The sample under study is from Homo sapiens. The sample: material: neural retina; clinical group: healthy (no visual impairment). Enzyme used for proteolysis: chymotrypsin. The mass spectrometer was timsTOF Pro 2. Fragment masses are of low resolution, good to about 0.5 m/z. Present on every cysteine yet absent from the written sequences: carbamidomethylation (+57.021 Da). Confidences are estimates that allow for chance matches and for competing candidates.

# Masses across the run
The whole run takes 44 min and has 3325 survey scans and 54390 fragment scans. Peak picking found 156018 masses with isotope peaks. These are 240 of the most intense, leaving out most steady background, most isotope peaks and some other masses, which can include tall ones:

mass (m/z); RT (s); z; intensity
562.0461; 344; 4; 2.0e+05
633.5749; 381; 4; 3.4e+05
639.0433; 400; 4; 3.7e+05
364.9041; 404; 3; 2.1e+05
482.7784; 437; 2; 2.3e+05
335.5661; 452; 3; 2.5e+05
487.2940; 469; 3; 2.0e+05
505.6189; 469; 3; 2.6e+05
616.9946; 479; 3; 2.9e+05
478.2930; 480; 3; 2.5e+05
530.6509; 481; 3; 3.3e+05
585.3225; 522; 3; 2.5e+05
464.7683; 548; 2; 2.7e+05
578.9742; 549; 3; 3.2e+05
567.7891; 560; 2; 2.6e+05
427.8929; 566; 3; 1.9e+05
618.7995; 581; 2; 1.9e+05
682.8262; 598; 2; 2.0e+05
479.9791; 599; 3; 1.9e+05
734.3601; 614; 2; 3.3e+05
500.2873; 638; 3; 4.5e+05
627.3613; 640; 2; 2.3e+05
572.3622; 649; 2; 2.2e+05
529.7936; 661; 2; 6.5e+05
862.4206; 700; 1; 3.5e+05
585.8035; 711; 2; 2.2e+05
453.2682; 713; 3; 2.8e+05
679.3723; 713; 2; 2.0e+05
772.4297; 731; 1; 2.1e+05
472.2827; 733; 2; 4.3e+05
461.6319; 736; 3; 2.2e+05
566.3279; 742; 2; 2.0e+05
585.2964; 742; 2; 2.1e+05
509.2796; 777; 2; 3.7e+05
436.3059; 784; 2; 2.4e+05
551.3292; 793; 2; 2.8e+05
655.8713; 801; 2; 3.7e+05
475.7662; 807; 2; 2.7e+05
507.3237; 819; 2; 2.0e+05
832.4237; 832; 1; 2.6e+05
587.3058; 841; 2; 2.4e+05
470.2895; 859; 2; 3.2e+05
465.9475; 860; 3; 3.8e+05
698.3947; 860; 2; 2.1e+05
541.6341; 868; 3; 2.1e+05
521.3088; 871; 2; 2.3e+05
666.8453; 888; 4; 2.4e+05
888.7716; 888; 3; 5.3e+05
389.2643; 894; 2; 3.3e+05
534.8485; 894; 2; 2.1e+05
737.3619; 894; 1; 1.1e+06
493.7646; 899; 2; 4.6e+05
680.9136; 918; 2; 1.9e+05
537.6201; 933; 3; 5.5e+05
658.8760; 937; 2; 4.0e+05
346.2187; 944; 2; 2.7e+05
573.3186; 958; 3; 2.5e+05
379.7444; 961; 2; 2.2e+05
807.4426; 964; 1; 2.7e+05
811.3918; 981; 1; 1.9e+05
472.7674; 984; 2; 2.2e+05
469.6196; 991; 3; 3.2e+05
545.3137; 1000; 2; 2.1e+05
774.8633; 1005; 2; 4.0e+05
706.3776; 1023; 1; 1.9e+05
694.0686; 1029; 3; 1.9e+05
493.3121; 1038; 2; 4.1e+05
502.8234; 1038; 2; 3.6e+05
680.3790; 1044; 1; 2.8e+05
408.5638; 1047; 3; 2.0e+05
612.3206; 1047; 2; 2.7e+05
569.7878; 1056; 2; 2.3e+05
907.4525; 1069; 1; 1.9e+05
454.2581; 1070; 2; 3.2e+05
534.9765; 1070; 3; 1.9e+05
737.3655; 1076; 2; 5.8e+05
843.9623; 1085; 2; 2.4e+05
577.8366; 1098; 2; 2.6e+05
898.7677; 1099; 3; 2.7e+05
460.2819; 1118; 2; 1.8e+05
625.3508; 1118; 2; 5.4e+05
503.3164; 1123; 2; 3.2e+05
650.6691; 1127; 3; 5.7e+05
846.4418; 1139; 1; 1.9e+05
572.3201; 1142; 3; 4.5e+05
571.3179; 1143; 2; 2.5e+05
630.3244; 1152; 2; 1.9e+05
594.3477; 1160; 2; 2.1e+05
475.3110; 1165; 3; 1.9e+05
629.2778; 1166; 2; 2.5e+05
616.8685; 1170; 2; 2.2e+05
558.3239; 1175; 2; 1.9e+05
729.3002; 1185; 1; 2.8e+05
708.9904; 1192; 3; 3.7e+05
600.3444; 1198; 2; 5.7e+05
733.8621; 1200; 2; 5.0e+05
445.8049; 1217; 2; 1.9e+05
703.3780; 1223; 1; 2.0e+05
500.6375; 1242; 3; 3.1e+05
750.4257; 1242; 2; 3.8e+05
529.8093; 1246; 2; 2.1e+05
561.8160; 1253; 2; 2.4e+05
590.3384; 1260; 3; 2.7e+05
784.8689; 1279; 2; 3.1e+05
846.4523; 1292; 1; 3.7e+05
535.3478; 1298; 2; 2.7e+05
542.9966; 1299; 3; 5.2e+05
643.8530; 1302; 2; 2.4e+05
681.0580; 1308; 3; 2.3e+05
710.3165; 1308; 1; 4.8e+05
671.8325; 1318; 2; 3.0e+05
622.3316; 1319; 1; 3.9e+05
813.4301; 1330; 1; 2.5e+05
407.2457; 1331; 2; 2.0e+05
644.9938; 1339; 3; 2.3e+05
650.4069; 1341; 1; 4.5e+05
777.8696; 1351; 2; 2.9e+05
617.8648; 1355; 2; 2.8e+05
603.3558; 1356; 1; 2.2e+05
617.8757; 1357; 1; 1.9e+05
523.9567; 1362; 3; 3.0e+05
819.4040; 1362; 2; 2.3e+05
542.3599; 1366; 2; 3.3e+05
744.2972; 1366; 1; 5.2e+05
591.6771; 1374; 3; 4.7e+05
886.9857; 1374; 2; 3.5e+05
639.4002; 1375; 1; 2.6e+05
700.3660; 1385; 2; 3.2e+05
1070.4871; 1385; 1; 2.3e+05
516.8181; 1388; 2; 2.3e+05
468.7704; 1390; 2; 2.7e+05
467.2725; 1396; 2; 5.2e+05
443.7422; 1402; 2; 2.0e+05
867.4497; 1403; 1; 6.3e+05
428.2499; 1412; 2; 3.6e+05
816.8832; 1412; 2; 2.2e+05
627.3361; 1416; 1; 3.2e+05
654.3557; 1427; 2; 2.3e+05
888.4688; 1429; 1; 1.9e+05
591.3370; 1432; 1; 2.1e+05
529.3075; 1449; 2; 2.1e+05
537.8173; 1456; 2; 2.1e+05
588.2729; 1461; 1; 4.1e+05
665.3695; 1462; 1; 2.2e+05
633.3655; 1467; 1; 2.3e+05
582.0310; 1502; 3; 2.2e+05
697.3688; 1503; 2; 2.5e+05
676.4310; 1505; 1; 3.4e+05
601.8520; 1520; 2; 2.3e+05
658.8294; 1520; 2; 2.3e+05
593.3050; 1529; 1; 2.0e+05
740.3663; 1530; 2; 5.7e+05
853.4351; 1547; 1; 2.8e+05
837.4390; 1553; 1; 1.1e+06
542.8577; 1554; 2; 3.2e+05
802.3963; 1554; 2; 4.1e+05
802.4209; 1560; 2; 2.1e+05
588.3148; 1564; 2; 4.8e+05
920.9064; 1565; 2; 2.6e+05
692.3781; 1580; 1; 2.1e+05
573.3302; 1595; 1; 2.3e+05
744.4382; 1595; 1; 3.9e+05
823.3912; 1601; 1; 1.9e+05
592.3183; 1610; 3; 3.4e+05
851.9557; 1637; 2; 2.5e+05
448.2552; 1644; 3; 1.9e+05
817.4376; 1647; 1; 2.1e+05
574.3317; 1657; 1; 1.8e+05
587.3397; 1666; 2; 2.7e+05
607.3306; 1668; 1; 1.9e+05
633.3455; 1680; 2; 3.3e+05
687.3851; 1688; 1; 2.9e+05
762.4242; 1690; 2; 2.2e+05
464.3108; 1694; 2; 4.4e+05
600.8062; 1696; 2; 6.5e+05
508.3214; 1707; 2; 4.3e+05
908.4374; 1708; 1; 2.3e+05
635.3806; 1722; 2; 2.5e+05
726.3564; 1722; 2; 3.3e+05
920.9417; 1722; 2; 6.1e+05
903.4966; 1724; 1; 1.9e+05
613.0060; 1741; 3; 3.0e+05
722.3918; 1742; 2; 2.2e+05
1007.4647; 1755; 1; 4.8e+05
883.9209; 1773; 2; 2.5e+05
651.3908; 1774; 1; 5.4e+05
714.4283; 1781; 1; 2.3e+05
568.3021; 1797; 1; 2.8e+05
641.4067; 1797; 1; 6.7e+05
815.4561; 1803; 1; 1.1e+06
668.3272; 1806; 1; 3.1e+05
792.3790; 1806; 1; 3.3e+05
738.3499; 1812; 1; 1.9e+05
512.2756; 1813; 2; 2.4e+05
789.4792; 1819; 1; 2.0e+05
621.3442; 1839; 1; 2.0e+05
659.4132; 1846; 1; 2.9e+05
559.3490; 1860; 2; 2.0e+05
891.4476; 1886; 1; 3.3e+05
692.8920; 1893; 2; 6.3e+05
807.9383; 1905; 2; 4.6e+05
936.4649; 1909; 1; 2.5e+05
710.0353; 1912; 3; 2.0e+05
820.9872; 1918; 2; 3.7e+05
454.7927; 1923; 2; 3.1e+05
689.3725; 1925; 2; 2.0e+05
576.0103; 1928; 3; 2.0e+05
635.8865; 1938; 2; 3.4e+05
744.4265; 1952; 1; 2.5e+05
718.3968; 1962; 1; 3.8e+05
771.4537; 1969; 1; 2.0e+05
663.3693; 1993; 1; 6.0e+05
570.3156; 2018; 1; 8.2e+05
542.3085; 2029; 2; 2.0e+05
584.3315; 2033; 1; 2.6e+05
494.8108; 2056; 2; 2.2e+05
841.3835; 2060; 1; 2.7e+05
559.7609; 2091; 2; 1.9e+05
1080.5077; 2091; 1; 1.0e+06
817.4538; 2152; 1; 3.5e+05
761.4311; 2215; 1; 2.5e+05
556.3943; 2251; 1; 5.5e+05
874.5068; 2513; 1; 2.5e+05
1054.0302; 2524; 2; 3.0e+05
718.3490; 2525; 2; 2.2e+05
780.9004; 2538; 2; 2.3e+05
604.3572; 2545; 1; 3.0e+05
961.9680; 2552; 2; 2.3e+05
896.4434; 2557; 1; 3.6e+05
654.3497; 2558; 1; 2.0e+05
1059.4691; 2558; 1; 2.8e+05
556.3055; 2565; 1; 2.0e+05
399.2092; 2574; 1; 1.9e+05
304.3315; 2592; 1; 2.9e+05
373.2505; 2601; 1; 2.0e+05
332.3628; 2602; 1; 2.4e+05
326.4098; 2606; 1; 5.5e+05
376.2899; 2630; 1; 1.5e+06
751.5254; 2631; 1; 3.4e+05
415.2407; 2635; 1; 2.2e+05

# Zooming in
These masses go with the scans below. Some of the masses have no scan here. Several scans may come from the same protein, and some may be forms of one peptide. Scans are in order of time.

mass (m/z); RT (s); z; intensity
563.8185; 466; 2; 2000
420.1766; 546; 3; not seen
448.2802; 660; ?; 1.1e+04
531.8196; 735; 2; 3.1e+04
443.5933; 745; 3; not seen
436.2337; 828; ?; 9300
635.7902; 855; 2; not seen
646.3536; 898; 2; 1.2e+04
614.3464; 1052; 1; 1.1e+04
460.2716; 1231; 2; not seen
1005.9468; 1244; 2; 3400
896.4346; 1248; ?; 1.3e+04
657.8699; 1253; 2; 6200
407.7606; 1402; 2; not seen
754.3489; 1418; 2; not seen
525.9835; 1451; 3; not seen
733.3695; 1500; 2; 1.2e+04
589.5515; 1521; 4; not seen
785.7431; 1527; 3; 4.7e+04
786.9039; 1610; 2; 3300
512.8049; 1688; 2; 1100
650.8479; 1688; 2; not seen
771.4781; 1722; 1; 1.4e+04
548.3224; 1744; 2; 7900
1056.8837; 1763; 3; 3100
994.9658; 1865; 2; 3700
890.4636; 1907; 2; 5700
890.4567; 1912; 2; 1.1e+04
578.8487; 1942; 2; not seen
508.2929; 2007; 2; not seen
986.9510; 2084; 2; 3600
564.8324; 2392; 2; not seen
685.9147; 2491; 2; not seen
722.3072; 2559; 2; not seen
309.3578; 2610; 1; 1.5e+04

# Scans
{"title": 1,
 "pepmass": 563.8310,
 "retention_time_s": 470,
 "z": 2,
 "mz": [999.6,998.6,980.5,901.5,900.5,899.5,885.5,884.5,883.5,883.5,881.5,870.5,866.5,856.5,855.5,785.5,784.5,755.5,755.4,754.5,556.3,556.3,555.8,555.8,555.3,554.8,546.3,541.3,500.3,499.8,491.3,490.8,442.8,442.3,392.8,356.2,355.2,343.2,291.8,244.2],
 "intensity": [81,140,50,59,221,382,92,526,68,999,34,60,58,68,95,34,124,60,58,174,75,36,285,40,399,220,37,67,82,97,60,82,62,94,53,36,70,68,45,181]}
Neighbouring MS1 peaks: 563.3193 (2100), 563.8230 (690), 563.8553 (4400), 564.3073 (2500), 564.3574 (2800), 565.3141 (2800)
Fragment ions: y2 244.2, b3 343.2, y7^2 392.8, b8^2 442.3, b9^2 or y9-18^2 490.8, y9^2 499.8, precursor-18^2 554.8, b5 556.3, b7 754.5, b7+i 755.4, y7 784.5, y7+i 785.5, a8 855.5, b8-17 866.5, y8-18 881.5, b8 883.5, y8 899.5, y8+i 900.5, y9 998.6, y9+i 999.6
Putative peptide: KVDGRVVEPK
Reliability: probable, 90%
Could also be: nothing close

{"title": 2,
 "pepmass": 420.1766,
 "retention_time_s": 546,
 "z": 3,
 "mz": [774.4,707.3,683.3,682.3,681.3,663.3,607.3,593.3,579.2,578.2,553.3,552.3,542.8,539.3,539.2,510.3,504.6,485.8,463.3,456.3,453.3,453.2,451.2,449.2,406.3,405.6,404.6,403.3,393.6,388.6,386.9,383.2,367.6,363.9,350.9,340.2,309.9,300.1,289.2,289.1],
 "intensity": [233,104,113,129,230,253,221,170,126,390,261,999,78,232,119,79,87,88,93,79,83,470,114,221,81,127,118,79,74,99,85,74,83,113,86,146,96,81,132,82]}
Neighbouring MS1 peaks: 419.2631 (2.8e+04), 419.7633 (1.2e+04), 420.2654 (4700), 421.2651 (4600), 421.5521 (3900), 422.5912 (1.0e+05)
Fragment ions: b2 289.2, y6^2 405.6, b3 449.2, y3 453.2, y7^2 485.8, b8^2 539.3, y4 552.3, y4+i 553.3, b4 578.2, b4+i 579.2, y5 681.3, y5+i 682.3, b5 707.3
Putative peptide: KCCEEVRDY
Reliability: secure, 99%
Could also be: nothing close
Source protein: Guanine nucleotide-binding protein G(T) subunit gamma-T1 (GNGT1, P63211)

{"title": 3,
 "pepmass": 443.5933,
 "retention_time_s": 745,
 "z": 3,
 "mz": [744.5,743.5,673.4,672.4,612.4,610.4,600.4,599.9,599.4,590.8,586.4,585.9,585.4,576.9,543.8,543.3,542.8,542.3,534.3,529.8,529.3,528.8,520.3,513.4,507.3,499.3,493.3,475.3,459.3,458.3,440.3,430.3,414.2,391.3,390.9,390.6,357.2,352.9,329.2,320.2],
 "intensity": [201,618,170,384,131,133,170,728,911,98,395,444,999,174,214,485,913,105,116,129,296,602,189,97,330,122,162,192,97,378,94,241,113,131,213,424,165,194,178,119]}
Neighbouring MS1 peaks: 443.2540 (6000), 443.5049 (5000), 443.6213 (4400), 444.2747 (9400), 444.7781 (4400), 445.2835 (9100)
Fragment ions: b6-18^2 320.2, a3 or b6^2 329.2, b3 357.2, a4 430.3, b4-18 440.3, b4 458.3, b4+i 459.3, b9^2 507.3, b10^2 542.8, b11^2 599.4, y6 672.4, y6+i 673.4, y7 743.5, y7+i 744.5
Putative peptide: REATKAAREALL
Reliability: secure, 99%
Could also be: nothing close
Source protein: T-complex protein 1 subunit beta (CCT2, P78371)

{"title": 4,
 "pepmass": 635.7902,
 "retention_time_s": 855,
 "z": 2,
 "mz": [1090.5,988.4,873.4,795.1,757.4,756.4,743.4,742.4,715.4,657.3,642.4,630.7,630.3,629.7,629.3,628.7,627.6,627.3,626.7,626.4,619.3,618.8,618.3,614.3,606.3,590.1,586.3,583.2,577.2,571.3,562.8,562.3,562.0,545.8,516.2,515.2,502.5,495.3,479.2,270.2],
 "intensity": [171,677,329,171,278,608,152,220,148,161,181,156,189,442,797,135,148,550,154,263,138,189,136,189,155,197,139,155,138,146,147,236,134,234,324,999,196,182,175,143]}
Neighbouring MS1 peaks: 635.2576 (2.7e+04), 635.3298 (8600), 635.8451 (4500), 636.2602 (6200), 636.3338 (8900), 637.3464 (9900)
Fragment ions: b2 270.2, a5 586.3, b5 614.3, precursor-18^2 626.7, y5 657.3, b6 742.4, b7 873.4, b8 988.4
Putative peptide: LREQSQMDTY
Reliability: secure, 99%
Could also be: nothing close
Source protein: Small glutamine-rich tetratricopeptide repeat-containing protein beta (SGTB, Q96EQ0)

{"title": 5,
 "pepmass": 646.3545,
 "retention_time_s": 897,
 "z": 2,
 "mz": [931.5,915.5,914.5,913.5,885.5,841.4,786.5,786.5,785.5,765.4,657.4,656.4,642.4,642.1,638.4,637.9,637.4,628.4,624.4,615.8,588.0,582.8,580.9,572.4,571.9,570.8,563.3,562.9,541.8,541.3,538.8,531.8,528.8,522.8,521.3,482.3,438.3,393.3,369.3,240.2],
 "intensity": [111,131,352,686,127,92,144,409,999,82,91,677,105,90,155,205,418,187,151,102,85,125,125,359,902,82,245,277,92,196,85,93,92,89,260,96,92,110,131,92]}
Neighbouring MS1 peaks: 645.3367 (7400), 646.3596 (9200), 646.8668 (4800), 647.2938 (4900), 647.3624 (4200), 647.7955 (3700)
Fragment ions: b3 369.3, b4-18 438.3, b10^2 571.9, precursor-18^2 637.4, b6 656.4, b6+i 657.4, b7 785.5, b7+i 786.5, b8 913.5, b8+i 914.5
Putative peptide: RVISSIEQKTM
Reliability: secure, 99%
Could also be: nothing close
Source protein: 14-3-3 protein eta (YWHAH, Q04917)

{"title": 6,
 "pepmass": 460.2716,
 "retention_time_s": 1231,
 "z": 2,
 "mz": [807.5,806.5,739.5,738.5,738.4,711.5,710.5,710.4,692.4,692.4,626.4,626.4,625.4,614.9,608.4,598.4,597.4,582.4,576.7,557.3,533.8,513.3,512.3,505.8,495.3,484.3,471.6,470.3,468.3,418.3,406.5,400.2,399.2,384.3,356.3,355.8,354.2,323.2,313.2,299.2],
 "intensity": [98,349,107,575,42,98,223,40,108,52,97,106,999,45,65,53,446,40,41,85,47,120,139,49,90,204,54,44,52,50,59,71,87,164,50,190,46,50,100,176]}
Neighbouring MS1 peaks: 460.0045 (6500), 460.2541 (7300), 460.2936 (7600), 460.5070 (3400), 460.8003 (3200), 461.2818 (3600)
Fragment ions: b5^2 313.2, a3 356.3, b3 384.3, a4 484.3, b4-17 495.3, b4 512.3, a5 597.4, b5-17 608.4, b5 625.4, b5+i 626.4, y5 692.4, a6 710.5, b6 738.5, b6+i 739.5, y6 806.5, y6+i 807.5
Putative peptide: INRQLIY
Reliability: secure, 99%
Could also be: nothing close
Source protein: T-complex protein 1 subunit beta (CCT2, P78371)

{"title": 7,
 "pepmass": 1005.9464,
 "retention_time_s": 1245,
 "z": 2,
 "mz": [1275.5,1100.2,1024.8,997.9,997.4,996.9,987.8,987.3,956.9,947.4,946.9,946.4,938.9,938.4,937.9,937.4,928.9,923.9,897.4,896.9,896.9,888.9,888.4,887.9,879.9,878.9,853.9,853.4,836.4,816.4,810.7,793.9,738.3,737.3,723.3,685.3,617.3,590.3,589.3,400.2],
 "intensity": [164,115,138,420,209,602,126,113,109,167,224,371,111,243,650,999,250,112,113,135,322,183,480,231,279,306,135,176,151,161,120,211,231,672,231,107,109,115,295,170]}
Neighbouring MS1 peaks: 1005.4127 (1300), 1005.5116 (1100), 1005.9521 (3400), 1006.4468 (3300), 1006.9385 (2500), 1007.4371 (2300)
Fragment ions: b5 589.3, b5+i 590.3, y8 737.3, y8+i 738.3, b7 816.4, y9 836.4, b16^2 853.4, b17^2 896.9, b18^2 946.4, precursor-18^2 996.9
Putative peptide: VDMSRVQDDEVGDGTTSVT
Reliability: probable, 90%
Could also be: nothing close
Source protein: T-complex protein 1 subunit beta (CCT2, P78371)

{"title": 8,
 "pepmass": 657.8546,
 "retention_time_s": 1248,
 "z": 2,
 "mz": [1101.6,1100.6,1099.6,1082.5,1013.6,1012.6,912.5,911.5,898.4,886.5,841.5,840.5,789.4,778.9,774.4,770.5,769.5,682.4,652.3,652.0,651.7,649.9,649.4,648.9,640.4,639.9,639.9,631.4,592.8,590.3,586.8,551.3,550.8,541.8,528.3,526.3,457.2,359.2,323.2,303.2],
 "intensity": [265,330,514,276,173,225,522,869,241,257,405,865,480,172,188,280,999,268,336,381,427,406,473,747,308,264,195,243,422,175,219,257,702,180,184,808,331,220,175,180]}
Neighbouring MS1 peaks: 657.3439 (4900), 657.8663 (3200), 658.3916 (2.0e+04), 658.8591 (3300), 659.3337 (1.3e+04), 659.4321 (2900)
Fragment ions: b3 303.2, b5-18 457.2, y5 526.3, b6-18 528.3, precursor-18^2 648.9, y6 682.4, y7 769.5, y7+i 770.5, b8 789.4, y8 840.5, y8+i 841.5, b9 886.5, y9 911.5, y9+i 912.5, y10 1012.6, y10+i 1013.6, b11 1082.5, y11 1099.6, y11+i 1100.6
Putative peptide: TNSTAASRPPVTL
Reliability: secure, 99%
Could also be: nothing close
Source protein: Poly(rC)-binding protein 2 (PCBP2, Q15366) (or a close relative)

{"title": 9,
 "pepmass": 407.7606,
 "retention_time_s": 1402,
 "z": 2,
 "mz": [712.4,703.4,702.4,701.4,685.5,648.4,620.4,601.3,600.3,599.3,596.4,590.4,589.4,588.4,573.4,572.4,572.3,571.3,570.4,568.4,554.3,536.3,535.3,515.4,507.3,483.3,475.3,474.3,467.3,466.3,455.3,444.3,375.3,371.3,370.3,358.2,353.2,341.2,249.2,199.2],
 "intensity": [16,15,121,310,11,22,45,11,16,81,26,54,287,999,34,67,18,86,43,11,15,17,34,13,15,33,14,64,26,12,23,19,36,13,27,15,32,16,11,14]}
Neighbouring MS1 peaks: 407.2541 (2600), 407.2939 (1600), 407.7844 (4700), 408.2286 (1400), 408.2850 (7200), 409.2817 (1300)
Fragment ions: y3 375.3, y4 474.3, y4+i 475.3, y5-18 570.4, y5-17 571.3, y5-17+i 572.3, y5 588.4, y5+i 589.4, b5 596.4, y6 701.4, y6+i 702.4
Putative peptide: LINVRLS
Reliability: secure, 99%
Could also be: nothing close
Source protein: Poly(rC)-binding protein 2 (PCBP2, Q15366)

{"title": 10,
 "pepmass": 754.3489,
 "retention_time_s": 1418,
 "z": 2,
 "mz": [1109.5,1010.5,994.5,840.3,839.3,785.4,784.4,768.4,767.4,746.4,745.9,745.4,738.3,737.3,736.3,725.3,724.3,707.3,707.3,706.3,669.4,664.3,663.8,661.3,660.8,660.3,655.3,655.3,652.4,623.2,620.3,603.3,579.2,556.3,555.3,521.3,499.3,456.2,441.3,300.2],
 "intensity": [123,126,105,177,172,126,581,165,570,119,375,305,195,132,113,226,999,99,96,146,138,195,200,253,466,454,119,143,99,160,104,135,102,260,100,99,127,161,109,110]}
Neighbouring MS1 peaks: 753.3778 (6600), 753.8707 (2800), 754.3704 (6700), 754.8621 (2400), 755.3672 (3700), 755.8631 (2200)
Fragment ions: a3 300.2, b4 441.3, b5 556.3, b11^2 620.3, b6-17 652.4, b12^2 663.8, b6 669.4, y6-18 706.3, y6 724.3, y6+i 725.3, precursor-18^2 745.4, b7-17 767.4, b7-17+i 768.4, b7 784.4, b7+i 785.4, y7 839.3, b9 1010.5
Putative peptide: QKALDLDPENDSY
Reliability: secure, 99%
Could also be: nothing close
Source protein: Small glutamine-rich tetratricopeptide repeat-containing protein beta (SGTB, Q96EQ0)

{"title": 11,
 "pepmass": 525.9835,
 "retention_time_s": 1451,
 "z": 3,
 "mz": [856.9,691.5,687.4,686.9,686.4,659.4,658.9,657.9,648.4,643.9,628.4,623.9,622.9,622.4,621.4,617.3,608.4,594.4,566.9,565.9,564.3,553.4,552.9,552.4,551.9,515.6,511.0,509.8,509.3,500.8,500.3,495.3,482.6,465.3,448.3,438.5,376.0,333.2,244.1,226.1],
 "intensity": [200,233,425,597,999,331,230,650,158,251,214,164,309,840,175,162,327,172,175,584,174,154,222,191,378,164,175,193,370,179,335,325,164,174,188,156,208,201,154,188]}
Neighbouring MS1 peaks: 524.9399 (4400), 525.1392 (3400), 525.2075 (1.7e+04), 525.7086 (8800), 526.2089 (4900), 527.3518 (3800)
Fragment ions: y2-18 244.1, y3 333.2, b9-18^2 500.3, b9^2 509.3, b10^2 565.9, b11^2 622.4, b12^2 657.9, b13^2 686.4, b6 691.5
Putative peptide: IAKKIHPQTIIAGW
Reliability: probable, 90%
Could also be: nothing close
Source protein: T-complex protein 1 subunit beta (CCT2, P78371)

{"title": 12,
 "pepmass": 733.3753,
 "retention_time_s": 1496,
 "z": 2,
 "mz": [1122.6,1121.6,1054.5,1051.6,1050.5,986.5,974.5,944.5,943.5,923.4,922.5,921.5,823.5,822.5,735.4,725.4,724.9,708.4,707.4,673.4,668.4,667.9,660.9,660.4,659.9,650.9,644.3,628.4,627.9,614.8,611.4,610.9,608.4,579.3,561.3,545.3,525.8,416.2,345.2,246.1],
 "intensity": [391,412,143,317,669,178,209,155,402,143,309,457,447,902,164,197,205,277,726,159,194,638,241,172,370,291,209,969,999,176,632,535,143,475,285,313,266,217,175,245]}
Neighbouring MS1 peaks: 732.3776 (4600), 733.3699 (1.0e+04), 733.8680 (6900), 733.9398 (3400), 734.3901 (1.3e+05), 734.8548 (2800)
Fragment ions: b2 246.1, b3 345.2, b4 416.2, y9^2 525.8, b5 545.3, y5-18 or y10^2 561.3, y5 579.3, y11^2 610.9, b6 644.3, b12^2 650.9, y12^2 667.9, y6 707.4, y6+i 708.4, y7 822.5, y7+i 823.5, y8 921.5, y8+i 922.5, b9 986.5, y9 1050.5, y9+i 1051.6, y10 1121.6
Putative peptide: MNVAEVDKVTGRF
Reliability: secure, 99%
Could also be: nothing close
Source protein: Small ribosomal subunit protein eS21 (RPS21, P63220)

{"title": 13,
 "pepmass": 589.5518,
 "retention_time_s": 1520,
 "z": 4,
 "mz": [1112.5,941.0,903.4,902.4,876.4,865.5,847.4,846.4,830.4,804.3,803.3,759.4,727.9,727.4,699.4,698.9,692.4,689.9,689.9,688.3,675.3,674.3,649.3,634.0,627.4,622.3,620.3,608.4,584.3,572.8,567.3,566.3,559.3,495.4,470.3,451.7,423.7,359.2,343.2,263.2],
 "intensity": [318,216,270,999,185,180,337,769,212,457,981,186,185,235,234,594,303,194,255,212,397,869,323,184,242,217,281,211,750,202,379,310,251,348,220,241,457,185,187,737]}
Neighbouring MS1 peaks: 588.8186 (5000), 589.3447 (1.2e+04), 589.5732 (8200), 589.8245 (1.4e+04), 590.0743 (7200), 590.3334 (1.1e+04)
Fragment ions: y2 263.2, y3-18 359.2, y7^2 423.7, b8^2 451.7, y10^2 572.8, b5-17 584.3, y5 620.3, y11^2 622.3, b13-18^2 689.9, b13^2 698.9, y13^2 727.4, a7 759.4, y7 846.4, y7+i 847.4, b8 902.4, b8+i 903.4, b10 1112.5
Putative peptide: VEERSGEDPLVKGIPEDKNPF
Reliability: probable, 90%
Could also be: nothing close
Source protein: Guanine nucleotide-binding protein G(T) subunit gamma-T1 (GNGT1, P63211)

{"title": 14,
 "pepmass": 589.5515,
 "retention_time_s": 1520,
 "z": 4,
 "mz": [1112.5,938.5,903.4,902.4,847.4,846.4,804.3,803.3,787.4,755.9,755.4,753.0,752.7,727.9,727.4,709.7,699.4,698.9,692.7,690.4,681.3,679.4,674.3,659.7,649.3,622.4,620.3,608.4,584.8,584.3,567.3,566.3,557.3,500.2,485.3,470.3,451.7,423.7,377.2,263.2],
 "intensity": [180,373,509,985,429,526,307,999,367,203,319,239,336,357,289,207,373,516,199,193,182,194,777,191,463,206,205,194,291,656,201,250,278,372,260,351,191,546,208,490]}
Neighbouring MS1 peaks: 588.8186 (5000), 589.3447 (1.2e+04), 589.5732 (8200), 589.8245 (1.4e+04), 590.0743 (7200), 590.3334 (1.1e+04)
The same precursor as scan 13 and at about the same time. The peaks in common include that scan's b10, b13^2, y2, y5, y7, y7^2, y11^2 and y13^2.
Fragment ions: y2 263.2, y3 377.2, y7^2 423.7, b8^2 451.7, y13^3 485.3, b9^2 500.2, y5 620.3, y11^2 622.4, b13^2 698.9, y19^3 709.7, y13^2 727.4, y20^3 752.7, b14^2 755.4, b7 787.4, y7 846.4, b8 902.4, b8+i 903.4, b10 1112.5
Putative peptide: VEERSGEDPLVKGIPEDKNPF
Reliability: secure, 99%
Could also be: nothing close
Source protein: Guanine nucleotide-binding protein G(T) subunit gamma-T1 (GNGT1, P63211)

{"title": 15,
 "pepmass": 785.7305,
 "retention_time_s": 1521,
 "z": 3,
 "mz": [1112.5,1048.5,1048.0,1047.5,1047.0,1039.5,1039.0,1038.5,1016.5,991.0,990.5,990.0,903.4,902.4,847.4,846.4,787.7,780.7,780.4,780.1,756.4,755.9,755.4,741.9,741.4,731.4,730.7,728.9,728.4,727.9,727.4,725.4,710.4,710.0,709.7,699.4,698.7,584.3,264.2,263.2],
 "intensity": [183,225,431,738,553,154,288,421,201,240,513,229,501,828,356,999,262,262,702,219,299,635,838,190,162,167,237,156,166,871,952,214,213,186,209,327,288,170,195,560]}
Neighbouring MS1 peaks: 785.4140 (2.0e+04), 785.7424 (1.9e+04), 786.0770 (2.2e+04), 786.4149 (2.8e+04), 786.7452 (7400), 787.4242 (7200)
Same neutral mass as scan 14, in a different charge state and at about the same time. The peaks in common include scan 14's b8, b10, b14^2, y2, y7, y13^2 and y19^3.
Fragment ions: y2 263.2, b5-17 584.3, b19^3 or b13^2 698.7, y19^3 709.7, y13^2 727.4, y6-18 731.4, b14^2 755.4, precursor-18^3 780.1, y7 846.4, y7+i 847.4, b8 902.4, b8+i 903.4, b18^2 990.5, y9 1016.5, b19^2 1047.5, b10 1112.5
Putative peptide: VEERSGEDPLVKGIPEDKNPF
Reliability: probable, 90%
Could also be: nothing close
Source protein: Guanine nucleotide-binding protein G(T) subunit gamma-T1 (GNGT1, P63211)

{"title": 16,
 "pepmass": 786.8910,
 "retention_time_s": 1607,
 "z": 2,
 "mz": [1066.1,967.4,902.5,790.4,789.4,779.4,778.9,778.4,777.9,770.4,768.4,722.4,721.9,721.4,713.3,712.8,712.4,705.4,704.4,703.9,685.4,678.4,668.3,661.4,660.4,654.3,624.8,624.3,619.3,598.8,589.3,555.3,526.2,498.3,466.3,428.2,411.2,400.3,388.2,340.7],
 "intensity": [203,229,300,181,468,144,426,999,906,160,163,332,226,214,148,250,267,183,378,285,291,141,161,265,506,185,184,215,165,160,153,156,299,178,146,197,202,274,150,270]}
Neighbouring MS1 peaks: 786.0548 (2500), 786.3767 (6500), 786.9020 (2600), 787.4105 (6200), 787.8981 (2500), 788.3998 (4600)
Fragment ions: a4 400.3, b4-17 411.2, b4 428.2, b5-17 526.2, y5 589.3, b6-17 654.3, y6 660.4, y6+i 661.4, precursor-18^2 777.9, y7 789.4, y7+i 790.4, y8 902.5, b9-17 967.4
Putative peptide: QADIDQLEAEKAEL
Reliability: probable, 90%
Could also be: nothing close
Source protein: Dynactin subunit 1 (DCTN1, Q14203)

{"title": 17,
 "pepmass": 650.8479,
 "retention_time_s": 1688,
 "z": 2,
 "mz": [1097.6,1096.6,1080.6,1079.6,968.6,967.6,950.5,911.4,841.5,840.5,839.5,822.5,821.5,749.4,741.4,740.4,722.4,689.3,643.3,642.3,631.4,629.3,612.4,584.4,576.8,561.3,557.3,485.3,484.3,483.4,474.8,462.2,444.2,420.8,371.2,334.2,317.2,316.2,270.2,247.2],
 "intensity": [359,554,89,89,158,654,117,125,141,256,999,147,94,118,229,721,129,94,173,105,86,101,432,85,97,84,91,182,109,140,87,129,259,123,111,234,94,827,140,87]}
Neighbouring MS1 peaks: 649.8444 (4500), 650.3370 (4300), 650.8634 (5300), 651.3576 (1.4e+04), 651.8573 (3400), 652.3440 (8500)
Fragment ions: y2-18 316.2, y2 334.2, y3-18 444.2, y3 462.2, b4 483.4, y4 561.3, a5 584.4, b5 612.4, y5 689.3, b6-18 722.4, b6 740.4, b6+i 741.4, b7-18 821.5, b7-17 822.5, b7 839.5, b7+i 840.5, b8-17 950.5, b8 967.6, b8+i 968.6, b9-17 1079.6, b9 1096.6, b9+i 1097.6
Putative peptide: KIQLEQVQEW
Reliability: secure, 98%
Could also be: nothing close
Source protein: Dynactin subunit 1 (DCTN1, Q14203)

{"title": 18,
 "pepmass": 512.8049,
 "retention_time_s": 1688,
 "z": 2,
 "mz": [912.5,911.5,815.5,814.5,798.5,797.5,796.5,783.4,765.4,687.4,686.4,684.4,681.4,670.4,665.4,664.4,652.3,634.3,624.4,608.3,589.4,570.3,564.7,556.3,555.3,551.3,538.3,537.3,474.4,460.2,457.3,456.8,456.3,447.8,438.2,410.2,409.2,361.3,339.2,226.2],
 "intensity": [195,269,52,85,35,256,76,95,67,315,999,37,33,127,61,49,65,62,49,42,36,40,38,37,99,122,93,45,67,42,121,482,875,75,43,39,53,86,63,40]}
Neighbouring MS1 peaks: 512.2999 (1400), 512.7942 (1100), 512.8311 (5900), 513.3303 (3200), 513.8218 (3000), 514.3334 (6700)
Fragment ions: b3 339.2, y3 361.3, y8^2 456.3, y4 474.4, b5 551.3, y5 589.4, b6 664.4, y6 686.4, y6+i 687.4, b7 765.4, y7-18 796.5, y7-17 797.5, y7-17+i 798.5, y7 814.5, y7+i 815.5, y8 911.5, y8+i 912.5
Putative peptide: IPQPDLTKL
Reliability: secure, 99%
Could also be: nothing close
Source protein: Poly(rC)-binding protein 2 (PCBP2, Q15366)

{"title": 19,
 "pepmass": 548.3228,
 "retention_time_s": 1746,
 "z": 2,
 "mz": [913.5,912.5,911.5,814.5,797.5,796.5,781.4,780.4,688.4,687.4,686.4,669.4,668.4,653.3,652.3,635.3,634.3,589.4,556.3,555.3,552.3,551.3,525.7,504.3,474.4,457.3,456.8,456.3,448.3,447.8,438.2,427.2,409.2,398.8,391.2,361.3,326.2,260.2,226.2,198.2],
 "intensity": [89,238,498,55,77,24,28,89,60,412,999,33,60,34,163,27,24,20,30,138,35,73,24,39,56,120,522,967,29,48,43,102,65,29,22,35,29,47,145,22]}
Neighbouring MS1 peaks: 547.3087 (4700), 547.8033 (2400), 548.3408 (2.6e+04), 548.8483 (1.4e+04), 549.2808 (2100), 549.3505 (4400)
Against scan 18, the neutral mass is about 71.04 Da heavier. Shared peaks include scan 18's y3, y4, y5, y6, y7, y8 and y8^2.
Fragment ions: y2 260.2, y3 361.3, y8^2 456.3, y4 474.4, y5 589.4, y6-18 668.4, y6 686.4, y6+i 687.4, y7-18 796.5, y7-17 797.5, y7 814.5, y8 911.5, y8+i 912.5
Putative peptide: AIPQPDLTKL
Reliability: secure, 99%
Could also be: nothing close
Source protein: Poly(rC)-binding protein 2 (PCBP2, Q15366)

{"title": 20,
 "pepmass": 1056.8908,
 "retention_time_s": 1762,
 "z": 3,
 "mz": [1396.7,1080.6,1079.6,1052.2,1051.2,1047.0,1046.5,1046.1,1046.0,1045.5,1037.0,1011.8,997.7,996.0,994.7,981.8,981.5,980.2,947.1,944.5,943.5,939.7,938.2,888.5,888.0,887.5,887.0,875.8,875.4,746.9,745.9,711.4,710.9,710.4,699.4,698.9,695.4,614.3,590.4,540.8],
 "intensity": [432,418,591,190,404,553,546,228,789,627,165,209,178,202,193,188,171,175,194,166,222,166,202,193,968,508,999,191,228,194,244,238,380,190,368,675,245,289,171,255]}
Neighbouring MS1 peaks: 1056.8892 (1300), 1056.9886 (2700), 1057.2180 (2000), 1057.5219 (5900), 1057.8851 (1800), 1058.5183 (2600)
Fragment ions: b7 614.3, b14^2 698.9, y15^2 710.4, y16^2 745.9, b18^2 875.4, y19^2 887.0, y29^3 938.2, y20^2 or b20-18^2 943.5, b10-18 981.5, b21^2 996.0, b22-17^2 or b22-18^2 1037.0, b22^2 1046.0, precursor-18^3 1051.2, y11 1079.6, y11+i 1080.6, b14 1396.7
Putative peptide: VSGIAGEEQQRGAIPGQAPGSVPGPGLVKDSPL
Reliability: probable, 90%
Could also be: nothing close
Source protein: Dynactin subunit 1 (DCTN1, Q14203)

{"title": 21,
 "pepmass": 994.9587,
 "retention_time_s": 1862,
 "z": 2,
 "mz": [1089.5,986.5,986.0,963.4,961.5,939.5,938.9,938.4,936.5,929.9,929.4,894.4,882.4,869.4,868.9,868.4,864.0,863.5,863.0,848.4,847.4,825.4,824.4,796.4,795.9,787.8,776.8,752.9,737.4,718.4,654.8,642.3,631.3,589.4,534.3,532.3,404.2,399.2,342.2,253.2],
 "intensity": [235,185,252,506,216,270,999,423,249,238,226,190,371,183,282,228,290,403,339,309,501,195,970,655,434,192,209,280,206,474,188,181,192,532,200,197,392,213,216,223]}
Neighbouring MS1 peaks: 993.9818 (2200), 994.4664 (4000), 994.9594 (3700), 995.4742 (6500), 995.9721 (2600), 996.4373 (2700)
Fragment ions: b3 342.2, b4 399.2, y5 404.2, y6 532.3, y7 589.4, y8 718.4, y15^2 795.9, y16^2 824.4, y9 847.4, y9+i 848.4, b18^2 or y18-18^2 929.4, y18^2 938.4, precursor-18^2 986.0, y11 1089.5
Putative peptide: (ac)-ALDGPEQM(ox)ELEEGKAGSGL
Reliability: favoured, 80%
Could also be: nothing close
Source protein: 26S proteasome regulatory subunit 8 (PSMC5, P62195), if the peptide is right

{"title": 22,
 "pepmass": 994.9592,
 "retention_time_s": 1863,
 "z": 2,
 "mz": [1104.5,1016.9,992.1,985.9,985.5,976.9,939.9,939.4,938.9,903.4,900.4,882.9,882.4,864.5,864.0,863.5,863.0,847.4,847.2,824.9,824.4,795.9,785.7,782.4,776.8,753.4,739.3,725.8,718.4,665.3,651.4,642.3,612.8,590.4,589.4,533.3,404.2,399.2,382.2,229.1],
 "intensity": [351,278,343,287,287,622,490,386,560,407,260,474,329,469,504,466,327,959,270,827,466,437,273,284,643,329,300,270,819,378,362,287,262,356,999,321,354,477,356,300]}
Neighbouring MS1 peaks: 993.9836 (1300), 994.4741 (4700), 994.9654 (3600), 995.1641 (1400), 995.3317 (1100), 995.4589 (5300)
Fragment ions: b4 399.2, y5 404.2, y7 589.4, y7+i 590.4, y8 718.4, b7 753.4, y15^2 795.9, y16^2 824.4, y9 847.4, b8-18 or y17^2 882.4, b8 900.4, y18^2 938.9, precursor-18^2 985.9
Putative peptide: (ac)-ALDGPEQM(ox)ELEEGKAGSGL
Reliability: secure, 99%
Could also be: nothing close
Source protein: 26S proteasome regulatory subunit 8 (PSMC5, P62195)

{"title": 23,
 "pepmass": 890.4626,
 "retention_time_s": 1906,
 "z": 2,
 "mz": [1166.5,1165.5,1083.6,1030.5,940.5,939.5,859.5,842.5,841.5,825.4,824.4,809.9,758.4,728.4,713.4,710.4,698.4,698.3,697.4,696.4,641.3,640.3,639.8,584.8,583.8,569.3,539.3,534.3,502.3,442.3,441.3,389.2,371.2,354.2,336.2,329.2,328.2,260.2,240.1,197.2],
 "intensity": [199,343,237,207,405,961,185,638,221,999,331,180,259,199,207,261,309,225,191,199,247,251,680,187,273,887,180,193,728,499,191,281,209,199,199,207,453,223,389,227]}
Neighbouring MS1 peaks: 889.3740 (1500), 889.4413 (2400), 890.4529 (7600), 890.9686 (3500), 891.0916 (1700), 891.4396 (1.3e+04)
Fragment ions: y2 260.2, b3 328.2, y3-18 371.2, y3 389.2, b4 441.3, y4 502.3, b5 569.3, b6 697.4, y7-17 824.4, b7 825.4, y7 841.5, b8 939.5, b8+i 940.5, y9 1083.6, b10 1165.5, b10+i 1166.5
Putative peptide: AQQIQQQNPELIEQL
Reliability: secure, 99%
Could also be: nothing close
Source protein: Small glutamine-rich tetratricopeptide repeat-containing protein beta (SGTB, Q96EQ0)

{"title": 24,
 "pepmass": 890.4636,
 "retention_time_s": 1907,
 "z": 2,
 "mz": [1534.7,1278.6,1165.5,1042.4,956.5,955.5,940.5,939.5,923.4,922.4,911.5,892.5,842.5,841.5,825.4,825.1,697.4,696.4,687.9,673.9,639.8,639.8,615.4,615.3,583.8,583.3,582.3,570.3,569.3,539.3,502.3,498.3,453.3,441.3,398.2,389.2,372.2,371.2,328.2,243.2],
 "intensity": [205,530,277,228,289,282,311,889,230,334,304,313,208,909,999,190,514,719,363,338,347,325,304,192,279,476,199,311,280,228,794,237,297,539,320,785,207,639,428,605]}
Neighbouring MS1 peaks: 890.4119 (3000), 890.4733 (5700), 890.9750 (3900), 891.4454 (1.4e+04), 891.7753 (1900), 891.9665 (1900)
The same precursor as scan 23 and at about the same time. Shared peaks include that scan's b4, b5, b7, b8, b10, y3, y4 and y7.
Fragment ions: b3 328.2, y3-18 371.2, y3 389.2, b4 441.3, y4 502.3, b5 569.3, y5 615.4, b7 825.4, y7 841.5, y7+i 842.5, b8-17 922.4, b8-17+i 923.4, b8 939.5, b8+i 940.5, y8 955.5, b10 1165.5, b11 1278.6
Putative peptide: AQQIQQQNPELIEQL
Reliability: secure, 99%
Could also be: nothing close
Source protein: Small glutamine-rich tetratricopeptide repeat-containing protein beta (SGTB, Q96EQ0)

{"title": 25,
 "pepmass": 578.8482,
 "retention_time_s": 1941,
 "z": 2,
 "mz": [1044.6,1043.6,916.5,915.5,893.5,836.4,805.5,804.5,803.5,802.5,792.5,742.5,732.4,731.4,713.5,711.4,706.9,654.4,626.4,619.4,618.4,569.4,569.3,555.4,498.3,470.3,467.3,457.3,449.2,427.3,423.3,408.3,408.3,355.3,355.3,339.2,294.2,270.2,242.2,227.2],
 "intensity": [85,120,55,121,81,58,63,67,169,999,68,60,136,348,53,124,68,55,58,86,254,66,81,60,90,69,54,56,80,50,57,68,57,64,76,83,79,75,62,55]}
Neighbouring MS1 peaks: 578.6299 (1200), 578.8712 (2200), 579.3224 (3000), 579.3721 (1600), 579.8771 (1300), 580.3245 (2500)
Fragment ions: b3 242.2, b4 355.3, b5-18 408.3, y9-18^2 449.2, y6 618.4, y6+i 619.4, b8 711.4, y7-18 713.5, y7 731.4, y7+i 732.4, y8 802.5, y8+i 803.5, y9 915.5, y9+i 916.5, y11 1043.6, y11+i 1044.6
Putative peptide: IGAIAIGDLVKS
Reliability: secure, 99%
Could also be: nothing close
Source protein: T-complex protein 1 subunit beta (CCT2, P78371)

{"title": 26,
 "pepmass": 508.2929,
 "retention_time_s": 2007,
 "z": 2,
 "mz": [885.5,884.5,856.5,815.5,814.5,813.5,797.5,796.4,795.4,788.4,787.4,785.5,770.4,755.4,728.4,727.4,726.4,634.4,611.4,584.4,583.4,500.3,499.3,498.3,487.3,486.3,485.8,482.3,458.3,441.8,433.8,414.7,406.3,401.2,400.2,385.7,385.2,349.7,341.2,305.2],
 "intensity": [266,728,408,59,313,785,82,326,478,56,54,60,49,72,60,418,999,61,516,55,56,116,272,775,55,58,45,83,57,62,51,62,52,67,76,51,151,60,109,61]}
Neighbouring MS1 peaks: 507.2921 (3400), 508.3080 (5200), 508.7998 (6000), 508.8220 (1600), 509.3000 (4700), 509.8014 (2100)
Fragment ions: b3 385.2, b4 498.3, a5 583.4, b5 611.4, b6 726.4, b6+i 727.4, a7 785.5, b7-18 795.4, b7 813.5, b7+i 814.5, b8 884.5, b8+i 885.5
Putative peptide: RIDILDSAL
Reliability: secure, 99%
Could also be: nothing close
Source protein: 26S proteasome regulatory subunit 8 (PSMC5, P62195)

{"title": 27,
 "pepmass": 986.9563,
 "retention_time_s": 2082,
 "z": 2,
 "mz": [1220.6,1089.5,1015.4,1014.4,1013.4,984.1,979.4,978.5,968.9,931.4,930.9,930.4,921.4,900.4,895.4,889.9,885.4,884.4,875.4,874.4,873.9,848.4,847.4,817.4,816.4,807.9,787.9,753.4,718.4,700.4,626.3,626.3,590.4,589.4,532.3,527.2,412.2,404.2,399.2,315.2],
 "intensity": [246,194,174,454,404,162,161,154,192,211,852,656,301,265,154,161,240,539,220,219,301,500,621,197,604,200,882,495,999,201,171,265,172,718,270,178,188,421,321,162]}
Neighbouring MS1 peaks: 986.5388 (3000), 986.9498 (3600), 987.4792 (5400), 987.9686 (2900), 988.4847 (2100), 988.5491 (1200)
Against scan 22, this peptide measures about 16.01 Da lighter. The peaks in common include scan 22's b4, b7, y5, y7, y8 and y9. Shifted by that mass, divided by the ion's charge: that scan's b8 to 884.4, y15^2 to 787.9, y16^2 to 816.4, y18^2 to 930.4.
Fragment ions: y4-18 315.2, b4 399.2, y5 404.2, y6 532.3, y7 589.4, y7+i 590.4, y8-18 700.4, y8 718.4, b7 753.4, y15^2 787.9, y16^2 816.4, y9 847.4, y17^2 873.9, b8 884.4, b8+i 885.4, b18^2 or y18-18^2 921.4, y18^2 930.4, b9 1013.4, y11 1089.5, y12 1220.6
Putative peptide: (ac)-ALDGPEQMELEEGKAGSGL
Reliability: secure, 99%
Could also be: nothing close
Source protein: 26S proteasome regulatory subunit 8 (PSMC5, P62195)

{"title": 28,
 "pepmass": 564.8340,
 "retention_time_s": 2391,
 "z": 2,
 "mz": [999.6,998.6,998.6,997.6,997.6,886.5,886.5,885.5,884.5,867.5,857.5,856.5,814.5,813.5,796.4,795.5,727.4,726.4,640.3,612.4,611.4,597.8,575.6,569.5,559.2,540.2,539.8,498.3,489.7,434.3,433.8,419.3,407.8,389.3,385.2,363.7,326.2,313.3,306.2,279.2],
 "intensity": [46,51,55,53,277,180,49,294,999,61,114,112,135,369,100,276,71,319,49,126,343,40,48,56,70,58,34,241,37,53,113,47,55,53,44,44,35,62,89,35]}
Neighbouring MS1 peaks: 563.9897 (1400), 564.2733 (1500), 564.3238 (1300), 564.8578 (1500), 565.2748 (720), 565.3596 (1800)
Against scan 26, this peptide measures about 113.08 Da heavier. Recurring here: that scan's b4, b5, b6, b7 and b8.
Fragment ions: b5^2 306.2, b8-18^2 433.8, b4 498.3, b5 611.4, b5+i 612.4, b6 726.4, b6+i 727.4, b7-18 795.5, b7 813.5, b7+i 814.5, a8 856.5, b8-17 867.5, b8 884.5, b8+i 885.5, b9 997.6
Putative peptide: RIDILDSALL
Reliability: secure, 99%
Could also be: nothing close
Source protein: 26S proteasome regulatory subunit 8 (PSMC5, P62195)

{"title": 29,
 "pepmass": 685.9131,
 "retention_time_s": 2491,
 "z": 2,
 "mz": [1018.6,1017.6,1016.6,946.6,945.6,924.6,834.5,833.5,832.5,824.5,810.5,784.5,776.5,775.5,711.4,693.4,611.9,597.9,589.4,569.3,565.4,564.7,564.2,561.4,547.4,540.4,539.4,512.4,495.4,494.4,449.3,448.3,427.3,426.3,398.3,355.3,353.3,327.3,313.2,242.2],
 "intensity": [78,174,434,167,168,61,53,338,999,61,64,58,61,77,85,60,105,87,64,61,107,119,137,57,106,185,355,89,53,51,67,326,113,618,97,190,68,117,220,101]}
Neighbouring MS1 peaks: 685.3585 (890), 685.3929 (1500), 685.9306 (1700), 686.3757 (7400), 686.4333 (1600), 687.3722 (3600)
Compared with scan 25, this peptide measures about 214.13 Da heavier. Shared peaks include scan 25's b3, b4 and b8. Shifted by that mass: scan 25's y6 to 832.5 (y8 here), y7 to 945.6 (y9 here), y8 to 1016.6 (y10 here).
Fragment ions: b3 242.2, a4 327.3, b4 355.3, a5 398.3, b5 426.3, b5+i 427.3, y4 448.3, y4+i 449.3, b6 539.4, y5 547.4, b8-18 693.4, b8 711.4, y7 775.5, b9 824.5, y8 832.5, y8+i 833.5, y9 945.6, y10 1016.6, y10+i 1017.6
Putative peptide: IGAIAIGDLVKSTL
Reliability: secure, 99%
Could also be: nothing close
Source protein: T-complex protein 1 subunit beta (CCT2, P78371)

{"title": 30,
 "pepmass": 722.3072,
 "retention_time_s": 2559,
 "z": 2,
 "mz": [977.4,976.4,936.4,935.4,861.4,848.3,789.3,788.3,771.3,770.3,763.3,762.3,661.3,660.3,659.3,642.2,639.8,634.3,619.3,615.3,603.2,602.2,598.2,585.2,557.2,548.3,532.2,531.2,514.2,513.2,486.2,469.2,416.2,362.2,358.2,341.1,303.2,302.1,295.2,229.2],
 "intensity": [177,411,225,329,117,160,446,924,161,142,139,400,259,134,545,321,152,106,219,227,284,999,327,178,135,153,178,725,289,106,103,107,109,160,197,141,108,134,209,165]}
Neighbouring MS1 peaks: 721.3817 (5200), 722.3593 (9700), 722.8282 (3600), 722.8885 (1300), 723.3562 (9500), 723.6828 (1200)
Fragment ions: y2 295.2, b2 302.1, b3 416.2, b4-18 513.2, b4-17 514.2, b4 531.2, b4+i 532.2, b5-17 585.2, b5 602.2, b5+i 603.2, b6-17 642.2, b6 659.3, b6+i 660.3, b7-18 770.3, b7-17 771.3, b7 788.3, b7+i 789.3, b8 935.4, b8+i 936.4
Putative peptide: (ac)-MQNDAGEFVDLY
Reliability: secure, 99%
Could also be: nothing close
Source protein: Small ribosomal subunit protein eS21 (RPS21, P63220)

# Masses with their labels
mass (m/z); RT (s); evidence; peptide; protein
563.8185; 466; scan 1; KVDGRVVEPK; -
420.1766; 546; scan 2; KCCEEVRDY; GNGT1
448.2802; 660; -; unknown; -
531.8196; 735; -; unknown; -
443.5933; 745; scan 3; REATKAAREALL; CCT2
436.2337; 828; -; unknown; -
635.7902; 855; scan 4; LREQSQMDTY; SGTB
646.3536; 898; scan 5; RVISSIEQKTM; YWHAH
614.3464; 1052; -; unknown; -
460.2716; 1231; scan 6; INRQLIY; CCT2
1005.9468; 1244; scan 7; VDMSRVQDDEVGDGTTSVT; CCT2
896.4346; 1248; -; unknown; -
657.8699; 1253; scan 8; TNSTAASRPPVTL; PCBP2 (or a close relative)
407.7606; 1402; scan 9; LINVRLS; PCBP2
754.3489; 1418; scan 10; QKALDLDPENDSY; SGTB
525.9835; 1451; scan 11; IAKKIHPQTIIAGW; CCT2
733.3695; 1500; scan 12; MNVAEVDKVTGRF; RPS21
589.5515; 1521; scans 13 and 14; VEERSGEDPLVKGIPEDKNPF; GNGT1
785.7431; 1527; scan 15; VEERSGEDPLVKGIPEDKNPF; GNGT1
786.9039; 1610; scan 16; QADIDQLEAEKAEL; DCTN1
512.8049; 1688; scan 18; IPQPDLTKL; PCBP2
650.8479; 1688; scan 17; KIQLEQVQEW; DCTN1
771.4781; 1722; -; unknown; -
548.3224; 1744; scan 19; AIPQPDLTKL; PCBP2
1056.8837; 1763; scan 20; VSGIAGEEQQRGAIPGQAPGSVPGPGLVKDSPL; DCTN1
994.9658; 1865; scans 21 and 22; (ac)-ALDGPEQM(ox)ELEEGKAGSGL; PSMC5
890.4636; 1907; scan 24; AQQIQQQNPELIEQL; SGTB
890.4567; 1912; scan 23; AQQIQQQNPELIEQL; SGTB
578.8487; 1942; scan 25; IGAIAIGDLVKS; CCT2
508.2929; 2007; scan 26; RIDILDSAL; PSMC5
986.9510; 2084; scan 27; (ac)-ALDGPEQMELEEGKAGSGL; PSMC5
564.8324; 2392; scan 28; RIDILDSALL; PSMC5
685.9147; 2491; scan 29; IGAIAIGDLVKSTL; CCT2
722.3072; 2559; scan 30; (ac)-MQNDAGEFVDLY; RPS21
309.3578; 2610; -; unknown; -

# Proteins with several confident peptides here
- Scans 2, 13, 14 and 15: 2 peptides of Guanine nucleotide-binding protein G(T) subunit gamma-T1 (GNGT1, P63211). These scans cover residues 35-64 of its 74 residues.
- Scans 3, 6, 7, 11, 25 and 29: 6 peptides of T-complex protein 1 subunit beta (CCT2, P78371). These scans cover residues 30-43, 85-103, 117-142 and 291-297 of its 535 residues.
- Scans 4, 10, 23 and 24: 3 peptides of Small glutamine-rich tetratricopeptide repeat-containing protein beta (SGTB, Q96EQ0). These scans cover residues 15-24, 177-189 and 273-287 of its 304 residues.
- Scans 8, 9, 18 and 19: 4 peptides of Poly(rC)-binding protein 2 (PCBP2, Q15366). These scans cover residues 88-100, 237-246 and 350-356 of its 365 residues. 1 of the peptides could also come from a close relative.
- Scans 12 and 30: 2 peptides of Small ribosomal subunit protein eS21 (RPS21, P63220). These scans cover residues 1-12 and 34-46 of its 83 residues.
- Scans 16, 17 and 20: 3 peptides of Dynactin subunit 1 (DCTN1, Q14203). These scans cover residues 252-261, 1020-1033 and 1060-1092 of its 1278 residues.
- Scans 22, 26, 27 and 28: 3 peptides of 26S proteasome regulatory subunit 8 (PSMC5, P62195). These scans cover residues 2-20 and 297-306 of its 406 residues. Scan 21 may belong here too.